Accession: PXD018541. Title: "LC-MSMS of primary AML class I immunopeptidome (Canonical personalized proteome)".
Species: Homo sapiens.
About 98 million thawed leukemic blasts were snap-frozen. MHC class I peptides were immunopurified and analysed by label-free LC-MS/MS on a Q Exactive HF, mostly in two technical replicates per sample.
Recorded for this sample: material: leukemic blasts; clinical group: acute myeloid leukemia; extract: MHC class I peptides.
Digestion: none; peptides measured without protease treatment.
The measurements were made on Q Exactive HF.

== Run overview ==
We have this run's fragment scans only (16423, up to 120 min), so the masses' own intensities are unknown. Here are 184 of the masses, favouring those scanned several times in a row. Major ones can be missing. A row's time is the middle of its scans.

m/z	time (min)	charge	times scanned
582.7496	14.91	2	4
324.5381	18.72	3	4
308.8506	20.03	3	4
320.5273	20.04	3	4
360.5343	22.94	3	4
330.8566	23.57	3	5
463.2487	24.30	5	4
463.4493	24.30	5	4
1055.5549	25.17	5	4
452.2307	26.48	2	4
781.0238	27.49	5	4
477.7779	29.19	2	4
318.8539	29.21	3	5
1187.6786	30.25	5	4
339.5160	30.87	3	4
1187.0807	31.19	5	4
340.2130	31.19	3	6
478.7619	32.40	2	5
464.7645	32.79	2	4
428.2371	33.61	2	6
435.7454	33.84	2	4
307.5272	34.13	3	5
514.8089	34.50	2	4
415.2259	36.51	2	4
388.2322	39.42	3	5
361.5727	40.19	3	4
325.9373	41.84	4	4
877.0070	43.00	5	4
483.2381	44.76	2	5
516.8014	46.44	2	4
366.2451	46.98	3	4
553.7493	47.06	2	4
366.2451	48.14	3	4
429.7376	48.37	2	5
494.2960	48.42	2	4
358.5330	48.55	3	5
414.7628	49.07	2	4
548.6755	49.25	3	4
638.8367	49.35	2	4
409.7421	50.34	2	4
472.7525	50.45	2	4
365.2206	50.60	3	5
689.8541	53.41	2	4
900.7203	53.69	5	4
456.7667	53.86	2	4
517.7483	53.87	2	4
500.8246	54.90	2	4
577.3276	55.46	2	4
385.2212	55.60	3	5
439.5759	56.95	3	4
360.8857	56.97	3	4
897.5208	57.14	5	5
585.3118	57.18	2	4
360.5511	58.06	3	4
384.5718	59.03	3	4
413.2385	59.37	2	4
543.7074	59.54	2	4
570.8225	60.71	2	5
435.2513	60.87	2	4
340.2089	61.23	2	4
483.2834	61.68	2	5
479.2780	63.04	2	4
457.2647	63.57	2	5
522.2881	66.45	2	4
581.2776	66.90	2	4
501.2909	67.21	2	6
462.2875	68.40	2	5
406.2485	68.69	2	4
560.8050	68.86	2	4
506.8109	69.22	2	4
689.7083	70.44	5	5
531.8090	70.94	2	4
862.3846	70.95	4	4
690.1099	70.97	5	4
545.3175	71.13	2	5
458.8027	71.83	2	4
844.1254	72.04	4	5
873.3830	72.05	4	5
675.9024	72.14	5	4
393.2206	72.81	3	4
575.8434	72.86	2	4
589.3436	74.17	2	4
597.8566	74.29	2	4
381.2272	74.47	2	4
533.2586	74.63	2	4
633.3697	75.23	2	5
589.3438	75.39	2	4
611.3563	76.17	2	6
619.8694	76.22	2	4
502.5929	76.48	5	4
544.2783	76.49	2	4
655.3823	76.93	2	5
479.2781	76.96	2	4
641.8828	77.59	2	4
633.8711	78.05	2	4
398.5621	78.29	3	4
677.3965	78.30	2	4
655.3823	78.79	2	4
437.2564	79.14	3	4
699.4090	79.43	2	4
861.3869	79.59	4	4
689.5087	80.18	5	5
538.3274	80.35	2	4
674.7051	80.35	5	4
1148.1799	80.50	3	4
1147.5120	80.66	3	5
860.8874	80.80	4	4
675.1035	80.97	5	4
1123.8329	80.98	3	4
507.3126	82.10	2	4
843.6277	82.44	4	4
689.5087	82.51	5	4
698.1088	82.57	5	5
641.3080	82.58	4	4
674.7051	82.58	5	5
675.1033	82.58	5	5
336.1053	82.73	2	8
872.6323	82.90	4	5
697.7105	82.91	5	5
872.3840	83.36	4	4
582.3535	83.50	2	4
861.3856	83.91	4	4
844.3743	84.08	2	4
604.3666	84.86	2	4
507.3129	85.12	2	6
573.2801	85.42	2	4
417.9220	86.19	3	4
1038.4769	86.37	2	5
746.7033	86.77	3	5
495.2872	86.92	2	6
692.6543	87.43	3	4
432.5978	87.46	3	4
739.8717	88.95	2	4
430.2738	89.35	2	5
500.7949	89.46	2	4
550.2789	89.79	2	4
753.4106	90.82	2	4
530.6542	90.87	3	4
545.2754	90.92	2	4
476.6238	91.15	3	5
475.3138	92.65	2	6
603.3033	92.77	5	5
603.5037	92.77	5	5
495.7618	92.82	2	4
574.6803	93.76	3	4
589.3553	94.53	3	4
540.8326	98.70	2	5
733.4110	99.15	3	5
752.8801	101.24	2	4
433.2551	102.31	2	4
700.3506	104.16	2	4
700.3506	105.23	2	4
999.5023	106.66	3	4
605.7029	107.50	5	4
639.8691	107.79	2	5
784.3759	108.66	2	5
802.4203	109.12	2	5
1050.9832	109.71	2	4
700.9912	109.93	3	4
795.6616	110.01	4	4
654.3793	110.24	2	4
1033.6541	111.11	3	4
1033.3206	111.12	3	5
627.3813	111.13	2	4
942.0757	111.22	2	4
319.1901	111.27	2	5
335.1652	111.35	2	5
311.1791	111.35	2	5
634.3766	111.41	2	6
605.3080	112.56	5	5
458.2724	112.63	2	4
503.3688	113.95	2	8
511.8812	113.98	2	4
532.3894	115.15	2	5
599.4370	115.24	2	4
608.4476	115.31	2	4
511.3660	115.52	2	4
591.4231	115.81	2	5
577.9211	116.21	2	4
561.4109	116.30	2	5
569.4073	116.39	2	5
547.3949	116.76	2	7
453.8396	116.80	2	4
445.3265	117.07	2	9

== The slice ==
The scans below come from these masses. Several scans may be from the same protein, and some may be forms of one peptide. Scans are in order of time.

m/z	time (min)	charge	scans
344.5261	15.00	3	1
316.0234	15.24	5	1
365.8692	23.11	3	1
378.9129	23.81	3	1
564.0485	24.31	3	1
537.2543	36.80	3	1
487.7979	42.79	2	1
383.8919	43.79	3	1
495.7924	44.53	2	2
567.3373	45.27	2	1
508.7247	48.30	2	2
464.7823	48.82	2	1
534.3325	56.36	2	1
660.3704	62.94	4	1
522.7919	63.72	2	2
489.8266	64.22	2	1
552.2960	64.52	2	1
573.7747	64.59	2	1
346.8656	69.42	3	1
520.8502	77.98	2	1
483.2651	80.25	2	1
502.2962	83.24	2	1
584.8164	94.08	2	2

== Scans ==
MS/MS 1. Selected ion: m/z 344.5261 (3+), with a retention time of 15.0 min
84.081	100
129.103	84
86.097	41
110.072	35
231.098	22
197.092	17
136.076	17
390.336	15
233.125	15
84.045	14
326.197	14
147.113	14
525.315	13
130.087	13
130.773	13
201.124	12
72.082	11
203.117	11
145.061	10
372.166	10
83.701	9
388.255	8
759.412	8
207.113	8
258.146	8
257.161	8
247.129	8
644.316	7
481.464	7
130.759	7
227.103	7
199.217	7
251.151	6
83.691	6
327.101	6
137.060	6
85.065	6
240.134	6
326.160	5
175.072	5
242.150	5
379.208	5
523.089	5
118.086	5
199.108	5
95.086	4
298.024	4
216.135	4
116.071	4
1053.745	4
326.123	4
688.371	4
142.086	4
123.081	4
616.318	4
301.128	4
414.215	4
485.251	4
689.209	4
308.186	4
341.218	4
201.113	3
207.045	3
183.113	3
Suggested sequence: GSKAYHLQK
How sure: 99%
Protein: Large ribosomal subunit protein eL37 (RPL37, P61927)
Peak annotations:
Imm-Q-NH3 84.045
Imm-K-NH3 84.081
Imm-L/I 86.097
Imm-H 110.072
y1-H2O 129.103
y1-NH3 130.087
Imm-Y 136.076
b2 145.061
y1 147.113
y2-H2O 257.161
y2-NH3 258.146
internal-AYH 372.166
b7^2 379.208
y3 388.255
internal-YHL 414.215
internal-AYHL 485.251
y4 525.315
a6 616.318
b6 644.316
y5 688.371
y6 759.412

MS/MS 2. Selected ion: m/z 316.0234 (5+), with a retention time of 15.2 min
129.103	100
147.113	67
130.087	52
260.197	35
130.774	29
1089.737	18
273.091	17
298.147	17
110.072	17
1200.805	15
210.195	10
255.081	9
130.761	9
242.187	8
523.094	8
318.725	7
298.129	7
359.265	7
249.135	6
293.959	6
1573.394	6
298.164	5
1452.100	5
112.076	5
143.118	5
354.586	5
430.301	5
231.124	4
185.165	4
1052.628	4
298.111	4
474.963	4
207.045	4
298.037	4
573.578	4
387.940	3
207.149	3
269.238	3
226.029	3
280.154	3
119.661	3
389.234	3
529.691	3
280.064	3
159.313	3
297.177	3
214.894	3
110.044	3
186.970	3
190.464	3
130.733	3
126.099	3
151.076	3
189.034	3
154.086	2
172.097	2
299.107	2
Suggested sequence: KHKRKKVKLAVLK
How sure: 90%
Protein: Ubiquitin-ribosomal protein eS31 fusion protein (RPS27A, P62979)
Peak annotations:
Imm-H 110.072
y1-H2O 129.103
y1-NH3 130.087
y1 147.113
y2-H2O 242.187
b2-NH3 249.135
y2 260.197
y3 359.265
y4 430.301
b10-NH3 1200.805

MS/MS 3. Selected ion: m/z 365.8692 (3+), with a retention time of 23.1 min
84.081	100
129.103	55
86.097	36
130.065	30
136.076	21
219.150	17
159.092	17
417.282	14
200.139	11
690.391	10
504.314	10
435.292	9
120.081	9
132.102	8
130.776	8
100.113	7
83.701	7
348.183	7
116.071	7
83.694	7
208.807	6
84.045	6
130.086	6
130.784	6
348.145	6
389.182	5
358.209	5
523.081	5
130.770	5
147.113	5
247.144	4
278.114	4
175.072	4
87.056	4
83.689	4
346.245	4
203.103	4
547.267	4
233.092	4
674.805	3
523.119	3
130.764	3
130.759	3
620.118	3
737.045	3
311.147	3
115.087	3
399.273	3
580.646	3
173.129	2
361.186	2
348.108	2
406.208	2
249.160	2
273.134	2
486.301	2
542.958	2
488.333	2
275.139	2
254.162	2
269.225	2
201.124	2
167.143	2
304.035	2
Suggested sequence: KYNWSAKAK
How sure: 99%
Protein: Large ribosomal subunit protein eL37 (RPL37, P61927)
Peak annotations:
Imm-K-NH3 84.081
Imm-N 87.056
y1-H2O 129.103
y1-NH3 130.086
Imm-Y 136.076
y1 147.113
Imm-W 159.092
y2-H2O 200.139
y2-NH3 201.124
b2-NH3 275.139
y3 346.245
b3-NH3 389.182
y4-H2O 399.273
b3 406.208
y4 417.282
y5-H2O 486.301
y5 504.314
y6 690.391

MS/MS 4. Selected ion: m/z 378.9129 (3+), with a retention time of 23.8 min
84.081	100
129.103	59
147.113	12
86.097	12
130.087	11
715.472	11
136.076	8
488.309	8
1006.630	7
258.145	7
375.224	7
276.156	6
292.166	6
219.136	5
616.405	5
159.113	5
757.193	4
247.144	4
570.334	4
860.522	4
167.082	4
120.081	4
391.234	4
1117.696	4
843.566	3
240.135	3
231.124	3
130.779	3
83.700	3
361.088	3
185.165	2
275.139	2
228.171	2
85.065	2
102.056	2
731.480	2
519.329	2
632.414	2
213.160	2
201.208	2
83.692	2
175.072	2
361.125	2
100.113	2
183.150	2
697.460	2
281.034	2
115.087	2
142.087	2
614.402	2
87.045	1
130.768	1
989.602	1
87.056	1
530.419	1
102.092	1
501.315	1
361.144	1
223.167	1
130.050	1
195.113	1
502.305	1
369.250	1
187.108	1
Suggested sequence: KYKVKLVEK
How sure: 99%
Protein: Ribosome biogenesis protein NOP53 (NOP53, Q9NZM5)
Peak annotations:
Imm-K-NH3 84.081
Imm-L/I 86.097
Imm-E 102.056
y1-H2O 129.103
y1-NH3 130.087
Imm-Y 136.076
y1 147.113
y2-H2O 258.145
b2-NH3 275.139
y2 276.156
b2 292.166
y3 375.224
internal-YKV 391.234
y4 488.309
b4-H2O 501.315
b4-NH3 502.305
b4 519.329
y5 616.405
y6-H2O 697.460
y6 715.472
y7 843.566
y8-NH3 989.602
y8 1006.630

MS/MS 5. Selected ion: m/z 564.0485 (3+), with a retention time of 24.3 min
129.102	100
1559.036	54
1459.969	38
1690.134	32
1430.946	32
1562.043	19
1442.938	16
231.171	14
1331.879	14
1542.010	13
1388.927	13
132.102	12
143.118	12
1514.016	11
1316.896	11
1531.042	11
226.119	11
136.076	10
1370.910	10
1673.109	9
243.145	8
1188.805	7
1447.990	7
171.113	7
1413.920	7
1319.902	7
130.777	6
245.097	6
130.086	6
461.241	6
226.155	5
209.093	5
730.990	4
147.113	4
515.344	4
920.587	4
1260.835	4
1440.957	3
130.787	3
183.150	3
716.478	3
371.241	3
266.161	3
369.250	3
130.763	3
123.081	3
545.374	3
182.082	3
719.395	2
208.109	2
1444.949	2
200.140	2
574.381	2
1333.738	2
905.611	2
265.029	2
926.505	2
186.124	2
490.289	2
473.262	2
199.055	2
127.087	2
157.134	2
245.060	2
Suggested sequence: KNKHKRKKVKLAVL
How sure: 99%
Protein: Ubiquitin-ribosomal protein eS31 fusion protein (RPS27A, P62979)
Peak annotations:
y1 132.102
internal-AV-CO 143.118
internal-AV 171.113
b3^2 186.124
b2-NH3 226.119
y2 231.171
b2 243.145
internal-KH 266.161
b3 371.241
b4-H2O 490.289
b9^2 574.381
b7 920.587
y11 1319.902
b11 1388.927
b12-NH3 1442.938
y12 1447.990
b12 1459.969
a13 1531.042
b13-NH3 1542.010
b13 1559.036
y13 1562.043
prec 1690.134

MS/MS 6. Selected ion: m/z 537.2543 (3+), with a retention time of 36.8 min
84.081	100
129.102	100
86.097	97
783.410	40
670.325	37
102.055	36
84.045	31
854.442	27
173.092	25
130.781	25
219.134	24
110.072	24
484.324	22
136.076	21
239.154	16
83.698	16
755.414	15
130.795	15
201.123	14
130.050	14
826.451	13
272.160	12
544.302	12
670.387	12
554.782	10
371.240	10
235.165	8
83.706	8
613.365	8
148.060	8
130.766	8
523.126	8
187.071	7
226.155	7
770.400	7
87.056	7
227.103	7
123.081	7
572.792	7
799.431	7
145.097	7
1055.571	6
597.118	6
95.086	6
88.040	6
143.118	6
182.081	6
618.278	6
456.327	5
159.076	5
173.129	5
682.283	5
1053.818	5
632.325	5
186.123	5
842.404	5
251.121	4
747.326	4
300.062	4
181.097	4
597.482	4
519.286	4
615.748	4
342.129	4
Suggested sequence: RTLLEGEESRM[Oxidation]SGE
How sure: 99%
Protein: Keratin, type II cytoskeletal 1 (KRT1, P04264) (or a close relative), a common contaminant
Peak annotations:
Imm-E-H2O 84.045
Imm-L/I 86.097
Imm-E 102.055
y1-H2O 130.050
y1 148.060
b3^2 186.123
y2-H2O 187.071
b3 371.240
a4 456.327
b4 484.324
b5 613.365
b6 670.387
y6 682.283
y7-CH4SO 747.326
b7 799.431

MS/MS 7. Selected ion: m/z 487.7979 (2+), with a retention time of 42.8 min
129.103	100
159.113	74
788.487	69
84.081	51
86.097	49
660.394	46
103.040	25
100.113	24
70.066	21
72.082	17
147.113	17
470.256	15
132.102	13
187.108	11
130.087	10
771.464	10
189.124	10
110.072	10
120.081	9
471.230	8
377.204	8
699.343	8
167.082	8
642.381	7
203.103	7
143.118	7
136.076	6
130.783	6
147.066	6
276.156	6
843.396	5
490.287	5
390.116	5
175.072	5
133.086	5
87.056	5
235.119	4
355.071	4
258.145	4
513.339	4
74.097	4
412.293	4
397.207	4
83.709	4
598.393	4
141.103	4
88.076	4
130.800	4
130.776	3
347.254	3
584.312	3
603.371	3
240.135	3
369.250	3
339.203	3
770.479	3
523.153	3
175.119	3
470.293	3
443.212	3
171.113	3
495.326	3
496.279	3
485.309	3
Suggested sequence: SVKGLLTEK
How sure: 99%
Protein: BLOC-1-related complex subunit 7 (BORCS7, Q96B45)
Peak annotations:
Imm-V 72.082
Imm-K-NH3 84.081
Imm-L/I 86.097
y1-H2O 129.103
y1-NH3 130.087
internal-GL-CO 143.118
y1 147.113
a2 159.113
internal-GL 171.113
b2 187.108
y2-H2O 258.145
y2 276.156
y3 377.204
internal-KGLL 412.293
b5 485.309
y4 490.287
b6 598.393
y5 603.371
y6-H2O 642.381
y6 660.394
y7-H2O 770.479
y7-NH3 771.464
y7 788.487

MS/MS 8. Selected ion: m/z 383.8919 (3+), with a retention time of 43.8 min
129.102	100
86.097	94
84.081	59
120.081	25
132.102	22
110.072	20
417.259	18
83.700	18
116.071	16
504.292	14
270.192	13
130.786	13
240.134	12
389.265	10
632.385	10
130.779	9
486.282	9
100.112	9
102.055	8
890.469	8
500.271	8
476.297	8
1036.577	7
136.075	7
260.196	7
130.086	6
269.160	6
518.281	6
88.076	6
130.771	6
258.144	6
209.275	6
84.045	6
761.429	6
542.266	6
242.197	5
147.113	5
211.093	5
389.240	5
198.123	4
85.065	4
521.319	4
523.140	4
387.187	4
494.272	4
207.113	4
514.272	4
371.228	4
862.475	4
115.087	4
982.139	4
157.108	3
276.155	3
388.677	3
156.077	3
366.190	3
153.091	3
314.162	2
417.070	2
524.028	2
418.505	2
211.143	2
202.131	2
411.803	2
Suggested sequence: RLFSKEEKL
How sure: 99%
Protein: Ubiquitin carboxyl-terminal hydrolase 8 (USP8, P40818)
Peak annotations:
Imm-E-H2O 84.045
Imm-K-NH3 84.081
Imm-L/I 86.097
Imm-E 102.055
Imm-F 120.081
y1 132.102
a2 242.197
y2 260.196
b2 270.192
y3-H2O 371.228
internal-KEE 387.187
y3 389.240
a3 389.265
b3 417.259
a4 476.297
b4-H2O 486.282
y4-H2O 500.271
b4 504.292
y4 518.281
b5 632.385
b6 761.429
a7 862.475
b7 890.469

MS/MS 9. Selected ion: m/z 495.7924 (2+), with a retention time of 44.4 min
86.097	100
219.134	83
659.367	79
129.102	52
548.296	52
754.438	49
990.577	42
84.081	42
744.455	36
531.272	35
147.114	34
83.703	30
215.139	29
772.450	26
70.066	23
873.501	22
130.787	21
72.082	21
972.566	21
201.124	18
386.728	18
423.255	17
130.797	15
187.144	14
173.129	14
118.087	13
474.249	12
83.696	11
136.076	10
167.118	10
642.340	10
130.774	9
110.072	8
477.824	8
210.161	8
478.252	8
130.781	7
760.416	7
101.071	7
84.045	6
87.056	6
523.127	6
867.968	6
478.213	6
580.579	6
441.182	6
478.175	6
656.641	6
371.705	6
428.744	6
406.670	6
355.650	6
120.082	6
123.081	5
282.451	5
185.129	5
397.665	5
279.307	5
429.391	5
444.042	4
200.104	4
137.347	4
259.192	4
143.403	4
Suggested sequence: RVMSGKLTV
How sure: 98%
Protein: Kinesin-like protein KIF11 (KIF11, P52732)
Peak annotations:
Imm-V 72.082
Imm-K-NH3 84.081
Imm-L/I 86.097
y1 118.087
internal-LT-CO 187.144
y2-H2O 201.124
internal-LT 215.139
y2 219.134
b7^2 386.728
b8-NH3^2 428.744
b4 474.249
b5 531.272
b6-NH3 642.340
b6 659.367
a7 744.455
b7-H2O 754.438
b7 772.450
b8 873.501
prec 990.577

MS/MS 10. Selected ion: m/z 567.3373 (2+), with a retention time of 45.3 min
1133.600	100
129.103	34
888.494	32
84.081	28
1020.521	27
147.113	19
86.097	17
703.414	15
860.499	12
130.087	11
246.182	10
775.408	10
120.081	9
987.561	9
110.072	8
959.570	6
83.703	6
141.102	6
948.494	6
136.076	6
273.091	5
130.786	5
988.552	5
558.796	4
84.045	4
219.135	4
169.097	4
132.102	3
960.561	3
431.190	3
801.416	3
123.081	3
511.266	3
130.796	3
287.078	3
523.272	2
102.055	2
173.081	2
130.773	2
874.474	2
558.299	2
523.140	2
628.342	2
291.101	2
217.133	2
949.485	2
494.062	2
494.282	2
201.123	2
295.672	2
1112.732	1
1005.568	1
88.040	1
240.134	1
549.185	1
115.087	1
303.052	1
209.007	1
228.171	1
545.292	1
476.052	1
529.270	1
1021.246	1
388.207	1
Suggested sequence: KERDVFLVK
How sure: 99%
Protein: Set1/Ash2 histone methyltransferase complex subunit ASH2 (ASH2L, Q9UBL3)
Peak annotations:
Imm-E-H2O 84.045
Imm-K-NH3 84.081
Imm-L/I 86.097
Imm-D 88.040
Imm-E 102.055
Imm-F 120.081
y1-H2O 129.103
y1-NH3 130.087
y1 147.113
y2-H2O 228.171
b2-H2O 240.134
y2 246.182
b6^2 388.207
b8^2 494.282
b4-H2O 511.266
b4 529.270
b5 628.342
y6-NH3 703.414
b6 775.408
a7 860.499
b7 888.494
a8 959.570
b8 987.561
y8-NH3 988.552
y8 1005.568

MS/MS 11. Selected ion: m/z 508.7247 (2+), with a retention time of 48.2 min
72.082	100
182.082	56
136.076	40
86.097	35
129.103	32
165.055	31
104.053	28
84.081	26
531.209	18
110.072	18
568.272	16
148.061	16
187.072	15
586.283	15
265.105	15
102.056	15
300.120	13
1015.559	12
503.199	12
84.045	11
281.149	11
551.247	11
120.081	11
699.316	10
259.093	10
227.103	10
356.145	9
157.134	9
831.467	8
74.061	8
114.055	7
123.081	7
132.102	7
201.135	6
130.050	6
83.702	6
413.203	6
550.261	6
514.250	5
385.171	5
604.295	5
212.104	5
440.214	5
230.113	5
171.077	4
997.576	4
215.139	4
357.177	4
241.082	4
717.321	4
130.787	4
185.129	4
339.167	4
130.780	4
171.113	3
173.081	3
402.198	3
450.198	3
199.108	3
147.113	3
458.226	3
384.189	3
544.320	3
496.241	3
Suggested sequence: [Acetyl]-AGELTPEEE
How sure: 99%
Protein: Calmodulin-like protein 5 (CALML5, Q9NZT1), a common contaminant
Peak annotations:
Imm-T 74.061
Imm-E-H2O 84.045
Imm-L/I 86.097
Imm-E 102.056
b1 114.055
y1-H2O 130.050
y1 148.061
b2 171.077
y2-H2O 259.093
b3 300.120
b4 413.203
b5-H2O 496.241
y4 503.199
b5 514.250
y6-H2O 699.316

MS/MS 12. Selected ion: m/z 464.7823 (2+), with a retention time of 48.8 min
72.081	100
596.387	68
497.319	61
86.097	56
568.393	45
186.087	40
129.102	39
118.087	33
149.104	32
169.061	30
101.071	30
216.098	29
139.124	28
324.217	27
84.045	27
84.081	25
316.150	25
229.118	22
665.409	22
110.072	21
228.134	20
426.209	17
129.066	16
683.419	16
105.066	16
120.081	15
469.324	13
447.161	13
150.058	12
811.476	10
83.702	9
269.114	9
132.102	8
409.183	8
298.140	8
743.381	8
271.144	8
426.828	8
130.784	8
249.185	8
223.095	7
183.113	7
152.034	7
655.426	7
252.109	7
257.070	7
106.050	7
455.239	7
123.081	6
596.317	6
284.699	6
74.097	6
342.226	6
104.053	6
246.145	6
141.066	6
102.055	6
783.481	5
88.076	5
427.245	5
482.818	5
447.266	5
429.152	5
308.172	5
Suggested sequence: IRGGIVSQV
How sure: 99%
Protein: Ubiquitin-like modifier-activating enzyme 1 (UBA1, P22314)
Peak annotations:
Imm-V 72.081
Imm-Q-NH3 84.045
Imm-L/I 86.097
Imm-Q 101.071
y1 118.087
y2-H2O 228.134
y2-NH3 229.118
y2 246.145
y3-NH3 316.150
a5 469.324
b5 497.319
a6 568.393
b6 596.387
a7 655.426
b7-H2O 665.409
b7 683.419
a8 783.481
b8 811.476

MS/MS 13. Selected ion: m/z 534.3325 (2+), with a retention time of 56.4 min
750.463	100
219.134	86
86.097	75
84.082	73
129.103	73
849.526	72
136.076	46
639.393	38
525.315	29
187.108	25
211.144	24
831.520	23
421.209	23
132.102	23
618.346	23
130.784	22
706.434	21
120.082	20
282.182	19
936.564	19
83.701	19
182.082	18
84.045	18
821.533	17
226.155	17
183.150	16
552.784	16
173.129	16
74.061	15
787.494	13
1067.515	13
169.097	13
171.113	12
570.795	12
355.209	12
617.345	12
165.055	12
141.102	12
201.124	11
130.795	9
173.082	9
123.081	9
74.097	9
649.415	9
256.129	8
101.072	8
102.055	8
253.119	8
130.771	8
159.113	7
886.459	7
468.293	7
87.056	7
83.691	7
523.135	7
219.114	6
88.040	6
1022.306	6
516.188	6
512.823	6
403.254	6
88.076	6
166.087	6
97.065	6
Suggested sequence: TPRIGPKVSL
How sure: 99%
Protein: Versican core protein (VCAN, P13611)
Peak annotations:
a1 74.061
Imm-K-NH3 84.082
Imm-L/I 86.097
y1 132.102
a2 171.113
y2-H2O 201.124
y2 219.134
b3 355.209
b4 468.293
b5 525.315
internal-PRIGPK 649.415
b7 750.463
a8 821.533
b8-H2O 831.520
b8 849.526
b9 936.564

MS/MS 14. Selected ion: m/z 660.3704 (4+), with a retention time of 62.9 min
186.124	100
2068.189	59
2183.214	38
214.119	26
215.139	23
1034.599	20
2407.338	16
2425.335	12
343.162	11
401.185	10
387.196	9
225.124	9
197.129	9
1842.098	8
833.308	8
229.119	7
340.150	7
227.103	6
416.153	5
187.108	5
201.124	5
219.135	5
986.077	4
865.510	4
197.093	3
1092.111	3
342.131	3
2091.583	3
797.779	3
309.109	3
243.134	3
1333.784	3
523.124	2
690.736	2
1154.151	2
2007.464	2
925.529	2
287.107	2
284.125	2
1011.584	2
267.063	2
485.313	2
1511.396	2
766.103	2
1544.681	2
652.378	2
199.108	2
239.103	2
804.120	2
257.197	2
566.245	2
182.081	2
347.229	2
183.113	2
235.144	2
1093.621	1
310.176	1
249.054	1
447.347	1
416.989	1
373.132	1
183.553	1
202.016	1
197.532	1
Suggested sequence: NVEIDPEIQKVKSREREQIKSL
How sure: 90%
Protein: Keratin, type II cytoskeletal 1 (KRT1, P04264) (or a close relative), a common contaminant
Peak annotations:
a2 186.124
b2-NH3 197.093
internal-PE-CO 199.108
y2-H2O 201.124
b2 214.119
internal-EI-CO 215.139
y2 219.135
internal-EI-H2O 225.124
internal-PE 227.103
internal-VE 229.119
internal-EI 243.134
internal-DPE 342.131
b3 343.162
y3 347.229
y19^3 766.103
y16^2 986.077
y17^2 1034.599
y18^2 1092.111
y15 1842.098
y17 2068.189
y18 2183.214
y20-H2O 2407.338
y20 2425.335

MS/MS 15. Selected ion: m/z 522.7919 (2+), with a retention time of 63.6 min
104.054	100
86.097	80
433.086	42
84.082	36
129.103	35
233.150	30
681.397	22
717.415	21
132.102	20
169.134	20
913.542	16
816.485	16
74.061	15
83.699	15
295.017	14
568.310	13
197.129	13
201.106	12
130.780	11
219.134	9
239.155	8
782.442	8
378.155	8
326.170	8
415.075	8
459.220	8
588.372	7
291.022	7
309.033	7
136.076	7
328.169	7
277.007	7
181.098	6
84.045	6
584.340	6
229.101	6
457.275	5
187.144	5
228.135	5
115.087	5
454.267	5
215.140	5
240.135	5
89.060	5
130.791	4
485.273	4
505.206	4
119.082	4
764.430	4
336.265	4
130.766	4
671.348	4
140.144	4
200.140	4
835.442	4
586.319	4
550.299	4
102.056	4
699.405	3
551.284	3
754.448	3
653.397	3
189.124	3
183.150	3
Suggested sequence: MPVEKNITL
How sure: 99%
Protein: Embigin (EMB, Q6PCB8)
Peak annotations:
Imm-T 74.061
Imm-E-H2O 84.045
Imm-K-NH3 84.082
Imm-L/I 86.097
Imm-E 102.056
Imm-M 104.054
y1 132.102
internal-PV-CO 169.134
internal-PV 197.129
internal-NI-CO 200.140
a2 201.106
y2-H2O 215.140
internal-NI 228.135
b2 229.101
y2 233.150
internal-PVE 326.170
b3 328.169
internal-PVEK 454.267
y8^2 457.275
internal-EKNI 485.273
internal-PVEKN 568.310
y5 588.372
internal-PVEKNI 681.397
y6-H2O 699.405
y6 717.415
y7 816.485
y8 913.542

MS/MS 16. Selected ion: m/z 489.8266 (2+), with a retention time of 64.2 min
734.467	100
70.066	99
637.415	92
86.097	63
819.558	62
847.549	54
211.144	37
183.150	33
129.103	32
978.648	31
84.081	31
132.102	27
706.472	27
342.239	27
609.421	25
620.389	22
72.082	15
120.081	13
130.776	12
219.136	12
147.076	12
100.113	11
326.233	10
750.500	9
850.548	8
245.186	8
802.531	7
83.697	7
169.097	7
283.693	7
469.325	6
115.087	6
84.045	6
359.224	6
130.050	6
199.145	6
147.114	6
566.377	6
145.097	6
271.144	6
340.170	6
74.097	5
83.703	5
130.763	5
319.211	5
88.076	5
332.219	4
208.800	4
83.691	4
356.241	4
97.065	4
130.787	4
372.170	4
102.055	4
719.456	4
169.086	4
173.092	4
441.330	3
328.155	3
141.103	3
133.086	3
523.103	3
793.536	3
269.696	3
Suggested sequence: KARIPAPLL
How sure: 99%
Protein: Transmembrane protein 102 (TMEM102, Q8N9M5)
Peak annotations:
Imm-P 70.066
Imm-K-NH3 84.081
Imm-L/I 86.097
y1 132.102
internal-PA-CO 141.103
internal-PA 169.097
internal-IP-CO 183.150
internal-IP 211.144
y2 245.186
b5^2 283.693
b6^2 319.211
y3 342.239
b3 356.241
b7-NH3^2 359.224
a4 441.330
b4 469.325
b5 566.377
a6 609.421
b6-NH3 620.389
b6 637.415
a7 706.472
b7 734.467
a8 819.558
b8 847.549
y8 850.548
prec 978.648

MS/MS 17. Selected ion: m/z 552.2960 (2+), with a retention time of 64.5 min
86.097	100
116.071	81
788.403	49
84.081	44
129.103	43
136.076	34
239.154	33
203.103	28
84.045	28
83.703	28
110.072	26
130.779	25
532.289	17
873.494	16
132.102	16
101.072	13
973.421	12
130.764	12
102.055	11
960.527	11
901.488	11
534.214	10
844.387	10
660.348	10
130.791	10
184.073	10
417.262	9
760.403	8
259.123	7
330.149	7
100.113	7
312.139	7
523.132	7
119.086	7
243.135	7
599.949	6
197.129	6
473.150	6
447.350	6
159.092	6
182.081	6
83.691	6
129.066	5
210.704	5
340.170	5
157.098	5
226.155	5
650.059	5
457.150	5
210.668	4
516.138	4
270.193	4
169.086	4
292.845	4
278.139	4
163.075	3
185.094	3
Suggested sequence: RLFDQQLSP
How sure: 99%
Protein: Phosphatidylinositol 3,4,5-trisphosphate 5-phosphatase 1 (INPP5D, Q92835)
Peak annotations:
Imm-Q-NH3 84.045
Imm-L/I 86.097
Imm-Q 101.072
y1 116.071
y2-H2O 185.094
y2 203.103
b2 270.193
b3 417.262
b4 532.289
b5 660.348
b6 788.403
a7 873.494
b7 901.488

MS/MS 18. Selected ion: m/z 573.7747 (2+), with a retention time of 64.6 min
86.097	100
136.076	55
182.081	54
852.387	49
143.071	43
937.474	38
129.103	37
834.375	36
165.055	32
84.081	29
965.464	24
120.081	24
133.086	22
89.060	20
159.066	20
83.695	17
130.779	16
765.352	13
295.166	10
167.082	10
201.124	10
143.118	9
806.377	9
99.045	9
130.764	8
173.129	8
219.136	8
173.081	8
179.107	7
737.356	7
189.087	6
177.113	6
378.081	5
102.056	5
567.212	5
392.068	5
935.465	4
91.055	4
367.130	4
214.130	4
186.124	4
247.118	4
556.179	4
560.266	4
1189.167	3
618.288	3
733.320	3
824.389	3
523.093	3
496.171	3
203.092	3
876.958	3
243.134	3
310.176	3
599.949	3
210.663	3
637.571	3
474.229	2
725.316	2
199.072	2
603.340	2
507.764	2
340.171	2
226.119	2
Suggested sequence: TSERGSFSLY
How sure: 99%
Protein: Transcription factor 12 (TCF12, Q99081)
Peak annotations:
Imm-L/I 86.097
Imm-E 102.056
Imm-F 120.081
Imm-Y 136.076
internal-SL-CO 173.129
y1 182.081
b2 189.087
internal-SL 201.124
internal-RG 214.130
y2 295.166
b4 474.229
b6 618.288
a7 737.356
b7 765.352
a8 824.389
b8-H2O 834.375
b8 852.387
a9 937.474
b9 965.464

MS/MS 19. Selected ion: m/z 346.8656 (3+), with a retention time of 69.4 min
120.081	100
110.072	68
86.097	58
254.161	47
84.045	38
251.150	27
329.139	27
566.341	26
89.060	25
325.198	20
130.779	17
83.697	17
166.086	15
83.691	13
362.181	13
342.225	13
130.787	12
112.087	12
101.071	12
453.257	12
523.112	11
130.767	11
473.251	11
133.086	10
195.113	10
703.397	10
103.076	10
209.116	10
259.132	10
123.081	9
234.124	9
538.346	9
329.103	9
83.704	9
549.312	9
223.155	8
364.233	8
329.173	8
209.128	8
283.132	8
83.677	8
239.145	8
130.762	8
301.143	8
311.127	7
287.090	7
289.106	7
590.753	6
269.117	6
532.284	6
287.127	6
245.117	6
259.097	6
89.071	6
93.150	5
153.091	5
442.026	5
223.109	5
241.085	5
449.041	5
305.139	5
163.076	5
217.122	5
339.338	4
Suggested sequence: RPAQLHIGF
How sure: 99%
Protein: Ubiquitin-like modifier-activating enzyme 1 (UBA1, P22314)
Peak annotations:
Imm-Q-NH3 84.045
Imm-L/I 86.097
Imm-Q 101.071
Imm-H 110.072
Imm-R-NH3 112.087
Imm-F 120.081
y1 166.086
y2 223.109
internal-LH-CO 223.155
internal-LH 251.150
b2 254.161
b3 325.198
internal-LHI 364.233
b4 453.257
y4 473.251
a5 538.346
b5-NH3 549.312
b5 566.341
b6 703.397

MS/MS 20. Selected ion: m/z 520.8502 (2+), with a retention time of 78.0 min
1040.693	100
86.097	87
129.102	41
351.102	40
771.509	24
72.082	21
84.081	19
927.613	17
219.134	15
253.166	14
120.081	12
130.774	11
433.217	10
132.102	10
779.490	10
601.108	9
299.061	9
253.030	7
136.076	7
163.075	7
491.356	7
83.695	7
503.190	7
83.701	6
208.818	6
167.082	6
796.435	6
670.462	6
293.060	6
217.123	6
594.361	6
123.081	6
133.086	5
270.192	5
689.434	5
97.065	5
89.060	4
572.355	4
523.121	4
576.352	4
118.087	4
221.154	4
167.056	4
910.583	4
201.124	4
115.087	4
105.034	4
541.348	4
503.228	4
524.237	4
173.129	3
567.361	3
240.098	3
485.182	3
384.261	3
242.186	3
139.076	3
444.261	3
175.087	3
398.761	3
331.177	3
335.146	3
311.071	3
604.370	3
Suggested sequence: IRTGLVRLL
How sure: 99%
Protein: Protein transport protein Sec24C (SEC24C, P53992)
Peak annotations:
Imm-V 72.082
Imm-L/I 86.097
y1 132.102
b2-NH3 253.166
b2 270.192
y3-NH3 384.261
b7^2 398.761
b5 541.348
y6 670.462
y7 771.509
b7-NH3 779.490
y8-NH3 910.583
y8 927.613
prec 1040.693

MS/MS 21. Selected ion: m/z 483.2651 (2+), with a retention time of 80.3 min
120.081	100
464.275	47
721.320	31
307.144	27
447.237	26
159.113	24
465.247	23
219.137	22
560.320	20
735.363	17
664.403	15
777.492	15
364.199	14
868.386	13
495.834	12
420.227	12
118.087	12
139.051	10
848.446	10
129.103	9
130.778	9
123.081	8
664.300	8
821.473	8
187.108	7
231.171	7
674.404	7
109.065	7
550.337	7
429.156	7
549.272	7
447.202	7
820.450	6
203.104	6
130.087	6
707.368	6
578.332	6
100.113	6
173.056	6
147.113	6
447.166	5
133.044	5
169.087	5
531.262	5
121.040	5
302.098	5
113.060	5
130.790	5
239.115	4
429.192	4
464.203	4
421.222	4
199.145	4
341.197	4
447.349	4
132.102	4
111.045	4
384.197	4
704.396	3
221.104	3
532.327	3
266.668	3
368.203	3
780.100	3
Suggested sequence: GSFGRVMLV
How sure: 98%
Protein: cAMP-dependent protein kinase catalytic subunit beta (PRKACB, P22694) (or a close relative)
Peak annotations:
y1 118.087
Imm-F 120.081
y2 231.171
y6 674.404
a7 707.368
b7 735.363
a8 820.450
y7 821.473
b8 848.446

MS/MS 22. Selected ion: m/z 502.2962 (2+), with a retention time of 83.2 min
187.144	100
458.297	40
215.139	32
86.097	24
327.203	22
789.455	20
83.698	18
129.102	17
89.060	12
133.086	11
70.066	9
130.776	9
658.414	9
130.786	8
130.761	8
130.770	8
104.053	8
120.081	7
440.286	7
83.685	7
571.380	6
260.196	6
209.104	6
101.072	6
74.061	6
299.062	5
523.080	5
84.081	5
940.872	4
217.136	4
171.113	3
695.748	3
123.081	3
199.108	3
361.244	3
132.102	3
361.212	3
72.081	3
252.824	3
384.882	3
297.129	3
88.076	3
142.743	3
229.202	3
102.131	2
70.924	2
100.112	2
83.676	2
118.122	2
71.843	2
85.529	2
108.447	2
Suggested sequence: TLMSLPTKI
How sure: 99%
Protein: Putative neutrophil cytosol factor 1B (NCF1B, A6NI72) (or a close relative)
Peak annotations:
Imm-P 70.066
a1 74.061
Imm-K-NH3 84.081
Imm-L/I 86.097
Imm-M 104.053
y1 132.102
internal-PT-CO 171.113
a2 187.144
internal-PT 199.108
b2 215.139
y2 260.196
internal-PTK 327.203
y3 361.244
y4-H2O 440.286
y4 458.297
y5 571.380
y6 658.414
y7 789.455

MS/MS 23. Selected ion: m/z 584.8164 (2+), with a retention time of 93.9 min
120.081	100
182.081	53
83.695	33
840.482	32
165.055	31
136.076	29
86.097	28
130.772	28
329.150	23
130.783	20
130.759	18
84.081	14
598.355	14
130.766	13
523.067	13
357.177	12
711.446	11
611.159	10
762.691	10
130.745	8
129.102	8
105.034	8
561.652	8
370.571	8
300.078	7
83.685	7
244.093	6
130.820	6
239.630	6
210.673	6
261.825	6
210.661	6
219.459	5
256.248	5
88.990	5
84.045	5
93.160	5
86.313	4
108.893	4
Suggested sequence: KLDQLIEFY
How sure: 99%
Protein: Phosphatidylinositol 3,4,5-trisphosphate 5-phosphatase 1 (INPP5D, Q92835)
Peak annotations:
Imm-E-H2O 84.045
Imm-K-NH3 84.081
Imm-L/I 86.097
Imm-F 120.081
Imm-Y 136.076
y1 182.081
internal-DQ 244.093
y2 329.150
internal-LDQ 357.177
b5 598.355
b6 711.446
b7 840.482

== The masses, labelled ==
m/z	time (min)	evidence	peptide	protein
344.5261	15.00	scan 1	GSKAYHLQK	RPL37
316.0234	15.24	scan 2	KHKRKKVKLAVLK	RPS27A
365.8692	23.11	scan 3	KYNWSAKAK	RPL37
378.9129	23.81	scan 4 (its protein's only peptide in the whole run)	KYKVKLVEK	NOP53 (rests on one peptide)
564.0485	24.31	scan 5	KNKHKRKKVKLAVL	RPS27A
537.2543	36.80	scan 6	RTLLEGEESRM[Oxidation]SGE	KRT1 (or a close relative), a contaminant
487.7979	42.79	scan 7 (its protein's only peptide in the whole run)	SVKGLLTEK	BORCS7 (rests on one peptide)
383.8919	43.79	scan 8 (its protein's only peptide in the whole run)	RLFSKEEKL	USP8 (rests on one peptide)
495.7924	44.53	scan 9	RVMSGKLTV	KIF11
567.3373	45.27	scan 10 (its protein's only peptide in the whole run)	KERDVFLVK	ASH2L (rests on one peptide)
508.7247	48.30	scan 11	[Acetyl]-AGELTPEEE	CALML5, a contaminant
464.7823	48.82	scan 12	IRGGIVSQV	UBA1
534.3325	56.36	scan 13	TPRIGPKVSL	VCAN
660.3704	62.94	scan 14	NVEIDPEIQKVKSREREQIKSL	KRT1 (or a close relative), a contaminant
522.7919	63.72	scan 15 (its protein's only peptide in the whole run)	MPVEKNITL	EMB (rests on one peptide)
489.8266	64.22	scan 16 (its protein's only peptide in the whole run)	KARIPAPLL	TMEM102 (rests on one peptide)
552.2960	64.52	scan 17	RLFDQQLSP	INPP5D
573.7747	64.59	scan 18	TSERGSFSLY	TCF12
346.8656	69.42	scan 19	RPAQLHIGF	UBA1
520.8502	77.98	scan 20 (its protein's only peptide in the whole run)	IRTGLVRLL	SEC24C (rests on one peptide)
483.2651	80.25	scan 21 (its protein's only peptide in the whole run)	GSFGRVMLV	PRKACB (or a close relative) (rests on one peptide)
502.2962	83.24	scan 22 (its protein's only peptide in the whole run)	TLMSLPTKI	NCF1B (or a close relative) (rests on one peptide)
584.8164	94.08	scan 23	KLDQLIEFY	INPP5D

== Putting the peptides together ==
- Scans 1 and 3: 2 peptides of Large ribosomal subunit protein eL37 (RPL37, P61927). These scans cover residues 23-31 and 46-54 of its 97 residues.
- Scans 2 and 5: 2 peptides of Ubiquitin-ribosomal protein eS31 fusion protein (RPS27A, P62979). These scans cover residues 90-104 of its 156 residues.
- Scans 6 and 14: 2 peptides of Keratin, type II cytoskeletal 1 (KRT1, P04264), a common contaminant. These scans cover residues 166-187 and 483-496 of its 644 residues.
- Scans 12 and 19: 2 peptides of Ubiquitin-like modifier-activating enzyme 1 (UBA1, P22314). These scans cover residues 287-295 and 325-333 of its 1058 residues.
- Scans 17 and 23: 2 peptides of Phosphatidylinositol 3,4,5-trisphosphate 5-phosphatase 1 (INPP5D, Q92835). These scans cover residues 78-86 and 236-244 of its 1189 residues.